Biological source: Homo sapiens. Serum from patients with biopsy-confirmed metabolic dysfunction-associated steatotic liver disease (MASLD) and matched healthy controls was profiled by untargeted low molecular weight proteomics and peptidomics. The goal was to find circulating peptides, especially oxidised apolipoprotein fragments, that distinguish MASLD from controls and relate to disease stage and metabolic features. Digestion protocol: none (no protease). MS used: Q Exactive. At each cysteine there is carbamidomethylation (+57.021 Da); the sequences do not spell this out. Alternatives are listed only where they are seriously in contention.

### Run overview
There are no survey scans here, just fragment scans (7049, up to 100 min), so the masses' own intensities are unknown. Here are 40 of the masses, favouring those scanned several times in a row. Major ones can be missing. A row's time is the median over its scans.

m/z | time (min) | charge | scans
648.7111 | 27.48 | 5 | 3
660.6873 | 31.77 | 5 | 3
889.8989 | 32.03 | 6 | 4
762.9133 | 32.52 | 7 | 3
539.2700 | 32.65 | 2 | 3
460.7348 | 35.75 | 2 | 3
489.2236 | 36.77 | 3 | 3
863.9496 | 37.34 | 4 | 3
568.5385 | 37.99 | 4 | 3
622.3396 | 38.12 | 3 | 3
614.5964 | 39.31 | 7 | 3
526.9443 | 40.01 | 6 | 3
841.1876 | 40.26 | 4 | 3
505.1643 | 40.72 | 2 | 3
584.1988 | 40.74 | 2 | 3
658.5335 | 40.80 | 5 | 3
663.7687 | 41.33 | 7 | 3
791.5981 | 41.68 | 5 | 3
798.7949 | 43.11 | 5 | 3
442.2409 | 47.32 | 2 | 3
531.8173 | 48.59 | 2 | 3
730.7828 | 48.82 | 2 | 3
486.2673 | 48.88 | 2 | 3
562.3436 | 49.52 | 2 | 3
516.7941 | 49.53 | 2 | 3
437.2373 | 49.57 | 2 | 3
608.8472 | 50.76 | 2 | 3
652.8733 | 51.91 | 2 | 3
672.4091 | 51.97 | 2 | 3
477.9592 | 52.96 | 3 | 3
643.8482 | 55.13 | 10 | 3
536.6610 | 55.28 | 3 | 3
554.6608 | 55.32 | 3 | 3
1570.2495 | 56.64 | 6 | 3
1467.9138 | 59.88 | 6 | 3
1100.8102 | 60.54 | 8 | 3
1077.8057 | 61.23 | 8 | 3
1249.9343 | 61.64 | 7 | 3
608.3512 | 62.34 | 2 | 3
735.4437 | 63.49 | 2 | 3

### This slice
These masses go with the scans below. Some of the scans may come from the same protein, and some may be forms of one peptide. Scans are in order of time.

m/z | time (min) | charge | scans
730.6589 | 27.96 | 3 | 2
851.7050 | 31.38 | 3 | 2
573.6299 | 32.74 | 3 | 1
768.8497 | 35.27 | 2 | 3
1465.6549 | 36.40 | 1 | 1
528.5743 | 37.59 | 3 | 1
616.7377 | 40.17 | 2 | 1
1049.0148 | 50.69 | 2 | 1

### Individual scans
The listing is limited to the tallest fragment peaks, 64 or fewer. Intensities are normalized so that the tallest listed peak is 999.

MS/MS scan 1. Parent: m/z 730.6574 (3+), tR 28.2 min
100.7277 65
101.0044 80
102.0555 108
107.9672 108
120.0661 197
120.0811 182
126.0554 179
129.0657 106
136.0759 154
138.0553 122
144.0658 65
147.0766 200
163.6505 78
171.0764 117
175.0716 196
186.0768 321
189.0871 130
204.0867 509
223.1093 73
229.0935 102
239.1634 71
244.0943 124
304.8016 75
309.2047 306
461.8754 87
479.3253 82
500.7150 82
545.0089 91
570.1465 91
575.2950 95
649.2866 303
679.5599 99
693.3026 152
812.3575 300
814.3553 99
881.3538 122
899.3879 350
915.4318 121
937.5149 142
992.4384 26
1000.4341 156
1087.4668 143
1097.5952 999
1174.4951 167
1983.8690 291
Interpretation: SSSYSKQFTSSTSYNRGDST, probability 0.99
Protein: Fibrinogen alpha chain (FGA, P02671)
What each peak is: y1-H2O = 102.0555 | y1 = 120.0661 | F immonium = 120.0811 | Y immonium = 136.0759 | a2 = 147.0766 | b2 = 175.0716 | y2-H2O = 189.0871 | b3-H2O = 244.0943 | y9^2+ = 500.7150 | y6 = 649.2866 | y7 = 812.3575 | y8 = 899.3879 | b8 = 915.4318 | b18^2+ = 992.4384 | y9 = 1000.4341 | y10 = 1087.4668 | y11 = 1174.4951 | b18 = 1983.8690

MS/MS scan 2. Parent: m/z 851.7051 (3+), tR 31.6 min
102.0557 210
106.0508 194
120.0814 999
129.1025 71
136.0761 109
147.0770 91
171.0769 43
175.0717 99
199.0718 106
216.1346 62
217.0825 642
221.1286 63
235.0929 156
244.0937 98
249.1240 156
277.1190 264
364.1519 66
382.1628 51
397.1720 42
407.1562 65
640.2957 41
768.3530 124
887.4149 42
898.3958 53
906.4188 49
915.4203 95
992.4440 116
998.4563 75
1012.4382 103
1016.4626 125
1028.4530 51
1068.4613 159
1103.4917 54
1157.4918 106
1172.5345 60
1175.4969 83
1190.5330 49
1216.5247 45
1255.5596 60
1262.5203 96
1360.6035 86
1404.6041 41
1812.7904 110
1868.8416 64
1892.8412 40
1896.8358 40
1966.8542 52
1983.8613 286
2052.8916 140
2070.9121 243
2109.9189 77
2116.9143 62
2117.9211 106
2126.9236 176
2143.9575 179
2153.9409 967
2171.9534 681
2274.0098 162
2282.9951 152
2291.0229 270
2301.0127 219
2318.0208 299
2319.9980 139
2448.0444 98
Relative to scan 1, the neutral mass is about 363.14 Da heavier. Recurring here: that scan's b2, b8, b18 and b18^2+. Shifted by that mass: scan 1's y6 to 1012.4382 (y9 here), y7 to 1175.4969 (y10 here), y8 to 1262.5203 (y11 here).
Interpretation: SSSYSKQFTSSTSYNRGDSTFES, probability 0.99
Protein: Fibrinogen alpha chain (FGA, P02671)
What each peak is: E immonium = 102.0557 | y1 = 106.0508 | F immonium = 120.0814 | Y immonium = 136.0761 | a2 = 147.0770 | b2 = 175.0717 | int(SK) = 216.1346 | y2-H2O = 217.0825 | int(FT-CO) = 221.1286 | y2 = 235.0929 | b3-H2O = 244.0937 | int(FT) = 249.1240 | int(FE) = 277.1190 | y3-H2O = 364.1519 | y3 = 382.1628 | b4-H2O = 407.1562 | b6 = 640.2957 | b7 = 768.3530 | y8 = 898.3958 | b16^2+ = 906.4188 | b8 = 915.4203 | b18^2+ = 992.4440 | b9-H2O = 998.4563 | y9 = 1012.4382 | b9 = 1016.4626 | b10 = 1103.4917 | y10-H2O = 1157.4918 | b11-H2O = 1172.5345 | y10 = 1175.4969 | b11 = 1190.5330 | y11 = 1262.5203 | b13-H2O = 1360.6035 | b17 = 1868.8416 | b18-NH3 = 1966.8542 | b18 = 1983.8613 | b19-H2O = 2052.8916 | b19 = 2070.9121 | a20 = 2143.9575 | b20-H2O = 2153.9409 | b20 = 2171.9534 | y20-H2O = 2274.0098 | b21-H2O = 2301.0127 | b22 = 2448.0444

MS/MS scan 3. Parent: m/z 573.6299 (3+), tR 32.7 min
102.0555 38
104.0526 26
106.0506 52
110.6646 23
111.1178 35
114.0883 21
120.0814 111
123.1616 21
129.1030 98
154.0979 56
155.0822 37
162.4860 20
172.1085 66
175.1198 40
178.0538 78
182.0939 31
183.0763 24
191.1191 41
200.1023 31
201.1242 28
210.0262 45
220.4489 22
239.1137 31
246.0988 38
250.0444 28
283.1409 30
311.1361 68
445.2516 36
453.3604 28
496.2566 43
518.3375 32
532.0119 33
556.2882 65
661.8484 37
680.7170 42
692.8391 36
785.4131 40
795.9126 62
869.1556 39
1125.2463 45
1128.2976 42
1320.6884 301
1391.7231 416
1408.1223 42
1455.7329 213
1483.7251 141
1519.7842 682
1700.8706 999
Interpretation: QAGAAGSRMNFRPGVLS, probability 0.90
Protein: Inter-alpha-trypsin inhibitor heavy chain H4 (ITIH4, Q14624)
What each peak is: M immonium = 104.0526 | y1 = 106.0506 | F immonium = 120.0814 | int(PG) = 155.0822 | a2 = 172.1085 | b2-H2O = 182.0939 | b2-NH3 = 183.0763 | b2 = 200.1023 | y2-H2O = 201.1242 | b3-H2O = 239.1137 | b4-NH3 = 311.1361 | y8^2+ = 445.2516 | b14-NH3^2+ = 692.8391 | y16^2+ = 795.9126 | y12 = 1320.6884 | y13 = 1391.7231 | b15-NH3 = 1483.7251 | y15 = 1519.7842

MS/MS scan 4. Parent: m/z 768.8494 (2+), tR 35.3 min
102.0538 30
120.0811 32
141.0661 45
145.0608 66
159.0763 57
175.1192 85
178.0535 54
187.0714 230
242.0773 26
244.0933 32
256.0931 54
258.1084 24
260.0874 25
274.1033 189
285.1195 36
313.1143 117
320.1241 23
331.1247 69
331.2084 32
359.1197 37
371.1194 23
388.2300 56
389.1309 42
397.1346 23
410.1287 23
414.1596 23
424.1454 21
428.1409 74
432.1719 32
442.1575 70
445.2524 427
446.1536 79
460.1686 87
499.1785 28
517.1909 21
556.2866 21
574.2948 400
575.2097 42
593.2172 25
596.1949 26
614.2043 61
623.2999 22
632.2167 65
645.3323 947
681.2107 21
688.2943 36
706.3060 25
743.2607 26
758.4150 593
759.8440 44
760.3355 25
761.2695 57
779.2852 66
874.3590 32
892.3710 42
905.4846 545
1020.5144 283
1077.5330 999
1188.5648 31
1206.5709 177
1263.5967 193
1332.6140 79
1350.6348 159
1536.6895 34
Interpretation: ADSGEGDFLAEGGGVR, probability 0.99
Protein: Fibrinogen alpha chain (FGA, P02671)
What each peak is: E immonium = 102.0538 | F immonium = 120.0811 | int(SG) = 145.0608 | a2 = 159.0763 | y1 = 175.1192 | b2 = 187.0714 | int(DSG-H2O) = 242.0773 | int(GEG) = 244.0933 | b3-H2O = 256.0931 | int(AEG) = 258.1084 | int(DSG) = 260.0874 | b3 = 274.1033 | b4-H2O = 313.1143 | int(GDF) = 320.1241 | b4 = 331.1247 | y3 = 331.2084 | int(GEGD) = 359.1197 | y4 = 388.2300 | int(DSGE) = 389.1309 | a5 = 432.1719 | b5-H2O = 442.1575 | y5 = 445.2524 | b5 = 460.1686 | b6-H2O = 499.1785 | b6 = 517.1909 | y6-H2O = 556.2866 | y6 = 574.2948 | b7-H2O = 614.2043 | y13-H2O^2+ = 623.2999 | b7 = 632.2167 | y7 = 645.3323 | y8 = 758.4150 | precursor-H2O^2+ = 759.8440 | precursor-NH3^2+ = 760.3355 | b8-H2O = 761.2695 | b8 = 779.2852 | b9-H2O = 874.3590 | b9 = 892.3710 | y9 = 905.4846 | y10 = 1020.5144 | y11 = 1077.5330 | y12-H2O = 1188.5648 | y12 = 1206.5709 | y13 = 1263.5967 | y14-H2O = 1332.6140 | y14 = 1350.6348 | precursor = 1536.6895

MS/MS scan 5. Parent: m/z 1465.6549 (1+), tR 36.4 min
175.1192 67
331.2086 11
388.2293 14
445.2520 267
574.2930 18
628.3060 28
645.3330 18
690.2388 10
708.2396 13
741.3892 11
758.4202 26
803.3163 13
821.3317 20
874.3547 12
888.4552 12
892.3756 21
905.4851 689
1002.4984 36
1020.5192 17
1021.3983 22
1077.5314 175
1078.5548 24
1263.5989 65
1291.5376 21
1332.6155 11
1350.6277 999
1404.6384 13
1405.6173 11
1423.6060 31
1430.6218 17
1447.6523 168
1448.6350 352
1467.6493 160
Against scan 4, this peptide measures about 71.04 Da lighter. The peaks in common include scan 4's y6, y7, y8, y9, y10, y11, y13 and y14. Shifted by that mass: that scan's b8 to 708.2396 (b7 here), b9 to 821.3317 (b8 here).
Interpretation: DSGEGDFLAEGGGVR, probability 0.99
Protein: Fibrinogen alpha chain (FGA, P02671)
What each peak is: y1 = 175.1192 | y3 = 331.2086 | y4 = 388.2293 | y5 = 445.2520 | y6 = 574.2930 | y7-NH3 = 628.3060 | y7 = 645.3330 | b7-H2O = 690.2388 | b7 = 708.2396 | y8-NH3 = 741.3892 | y8 = 758.4202 | b8-H2O = 803.3163 | b8 = 821.3317 | b9-H2O = 874.3547 | y9-NH3 = 888.4552 | b9 = 892.3756 | y9 = 905.4851 | y10-H2O = 1002.4984 | y10 = 1020.5192 | y11 = 1077.5314 | y13 = 1263.5989 | b14 = 1291.5376 | y14-H2O = 1332.6155 | y14 = 1350.6277 | precursor-H2O = 1447.6523 | precursor-NH3 = 1448.6350

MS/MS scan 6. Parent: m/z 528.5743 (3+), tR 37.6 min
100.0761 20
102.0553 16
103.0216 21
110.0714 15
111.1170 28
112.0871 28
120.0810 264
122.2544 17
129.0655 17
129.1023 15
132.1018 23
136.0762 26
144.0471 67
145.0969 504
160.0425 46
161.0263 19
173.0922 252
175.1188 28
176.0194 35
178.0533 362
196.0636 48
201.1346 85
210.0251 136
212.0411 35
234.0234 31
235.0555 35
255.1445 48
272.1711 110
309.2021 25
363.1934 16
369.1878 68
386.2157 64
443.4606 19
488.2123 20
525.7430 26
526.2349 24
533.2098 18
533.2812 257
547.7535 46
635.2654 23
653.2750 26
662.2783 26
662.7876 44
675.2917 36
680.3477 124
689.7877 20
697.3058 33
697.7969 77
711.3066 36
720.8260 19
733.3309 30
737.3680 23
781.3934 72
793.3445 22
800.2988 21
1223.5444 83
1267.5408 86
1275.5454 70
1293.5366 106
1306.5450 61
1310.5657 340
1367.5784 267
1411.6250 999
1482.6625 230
Interpretation: no reliable match

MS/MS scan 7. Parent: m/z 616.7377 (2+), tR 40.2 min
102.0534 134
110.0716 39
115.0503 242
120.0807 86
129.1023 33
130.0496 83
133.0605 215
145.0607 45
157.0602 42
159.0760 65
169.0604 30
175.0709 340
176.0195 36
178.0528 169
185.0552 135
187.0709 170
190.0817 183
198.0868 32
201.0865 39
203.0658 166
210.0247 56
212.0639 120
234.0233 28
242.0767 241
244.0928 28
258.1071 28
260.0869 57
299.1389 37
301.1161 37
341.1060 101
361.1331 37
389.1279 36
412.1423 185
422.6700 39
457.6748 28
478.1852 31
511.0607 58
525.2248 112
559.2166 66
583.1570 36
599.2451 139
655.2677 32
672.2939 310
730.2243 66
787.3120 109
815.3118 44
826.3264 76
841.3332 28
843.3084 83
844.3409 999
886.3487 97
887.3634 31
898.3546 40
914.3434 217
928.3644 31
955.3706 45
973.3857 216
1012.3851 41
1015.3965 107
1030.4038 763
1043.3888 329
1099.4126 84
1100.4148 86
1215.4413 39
Interpretation: SDGEEGGGEPGAGGG, probability 0.90
Protein: La-related protein 1 (LARP1, Q6PKG0)
What each peak is: E immonium = 102.0534 | y2-H2O = 115.0503 | y2 = 133.0605 | int(GE-CO) = 159.0760 | int(GE-H2O) = 169.0604 | a2 = 175.0709 | b2-H2O = 185.0552 | int(GE) = 187.0709 | y3 = 190.0817 | b2 = 203.0658 | b3-H2O = 242.0767 | int(EGG) = 244.0928 | b3 = 260.0869 | int(EGGG) = 301.1161 | a4 = 361.1331 | b4 = 389.1279 | y11-H2O = 826.3264 | y11 = 844.3409 | y12-H2O = 955.3706 | y12 = 973.3857 | y13-H2O = 1012.3851 | a12 = 1015.3965 | y13 = 1030.4038 | b12 = 1043.3888 | b13 = 1100.4148

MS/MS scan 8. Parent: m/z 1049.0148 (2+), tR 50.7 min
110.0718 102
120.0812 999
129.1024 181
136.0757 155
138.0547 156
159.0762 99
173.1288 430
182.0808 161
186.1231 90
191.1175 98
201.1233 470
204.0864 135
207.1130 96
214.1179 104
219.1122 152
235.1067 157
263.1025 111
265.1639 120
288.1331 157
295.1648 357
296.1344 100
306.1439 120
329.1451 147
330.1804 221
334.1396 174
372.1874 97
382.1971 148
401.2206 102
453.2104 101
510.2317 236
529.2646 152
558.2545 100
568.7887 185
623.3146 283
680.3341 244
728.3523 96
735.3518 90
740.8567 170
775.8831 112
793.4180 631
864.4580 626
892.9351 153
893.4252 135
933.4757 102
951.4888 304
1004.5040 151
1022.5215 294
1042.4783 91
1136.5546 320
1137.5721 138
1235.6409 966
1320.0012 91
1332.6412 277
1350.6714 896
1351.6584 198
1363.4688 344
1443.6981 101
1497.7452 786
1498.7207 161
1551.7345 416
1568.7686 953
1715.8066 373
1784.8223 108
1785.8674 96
Interpretation: GTHVDLGLASANVDFAFSLY, probability 0.99
Protein: Alpha-1-antichymotrypsin (SERPINA3, P01011)
What each peak is: H immonium = 110.0718 | F immonium = 120.0812 | Y immonium = 136.0757 | b2 = 159.0762 | int(SL-CO) = 173.1288 | y1 = 182.0808 | int(NV-CO) = 186.1231 | int(FA-CO) = 191.1175 | int(SL) = 201.1233 | int(FS-CO) = 207.1130 | int(NV) = 214.1179 | int(FA) = 219.1122 | int(FS) = 235.1067 | int(DF) = 263.1025 | int(AFS-H2O) = 288.1331 | y2 = 295.1648 | b3 = 296.1344 | int(AFS) = 306.1439 | int(NVD) = 329.1451 | int(DFA) = 334.1396 | int(SANV) = 372.1874 | y3 = 382.1971 | int(THVD) = 453.2104 | b5 = 510.2317 | y4 = 529.2646 | b12^2+ = 568.7887 | b6 = 623.3146 | b7 = 680.3341 | b15-NH3^2+ = 740.8567 | b16-H2O^2+ = 775.8831 | b8 = 793.4180 | b9 = 864.4580 | b18-H2O^2+ = 892.9351 | b18-NH3^2+ = 893.4252 | b10-H2O = 933.4757 | b10 = 951.4888 | b11-H2O = 1004.5040 | b11 = 1022.5215 | b12 = 1136.5546 | b13 = 1235.6409 | b14-H2O = 1332.6412 | b14 = 1350.6714 | b15 = 1497.7452 | b16-NH3 = 1551.7345 | b16 = 1568.7686

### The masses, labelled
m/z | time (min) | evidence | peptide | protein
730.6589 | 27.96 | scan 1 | SSSYSKQFTSSTSYNRGDST | FGA
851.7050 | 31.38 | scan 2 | SSSYSKQFTSSTSYNRGDSTFES | FGA
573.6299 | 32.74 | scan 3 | QAGAAGSRMNFRPGVLS | ITIH4
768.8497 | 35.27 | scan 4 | ADSGEGDFLAEGGGVR | FGA
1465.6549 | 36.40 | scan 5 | DSGEGDFLAEGGGVR | FGA
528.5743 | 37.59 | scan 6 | no label | -
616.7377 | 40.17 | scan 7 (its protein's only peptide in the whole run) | SDGEEGGGEPGAGGG | LARP1 (rests on one peptide)
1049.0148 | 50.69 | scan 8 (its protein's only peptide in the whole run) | GTHVDLGLASANVDFAFSLY | SERPINA3 (rests on one peptide)

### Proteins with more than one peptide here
- Scans 1, 2, 4 and 5: 4 peptides of Fibrinogen alpha chain (FGA, P02671). These scans cover residues 20-35 and 576-598 of its 866 residues.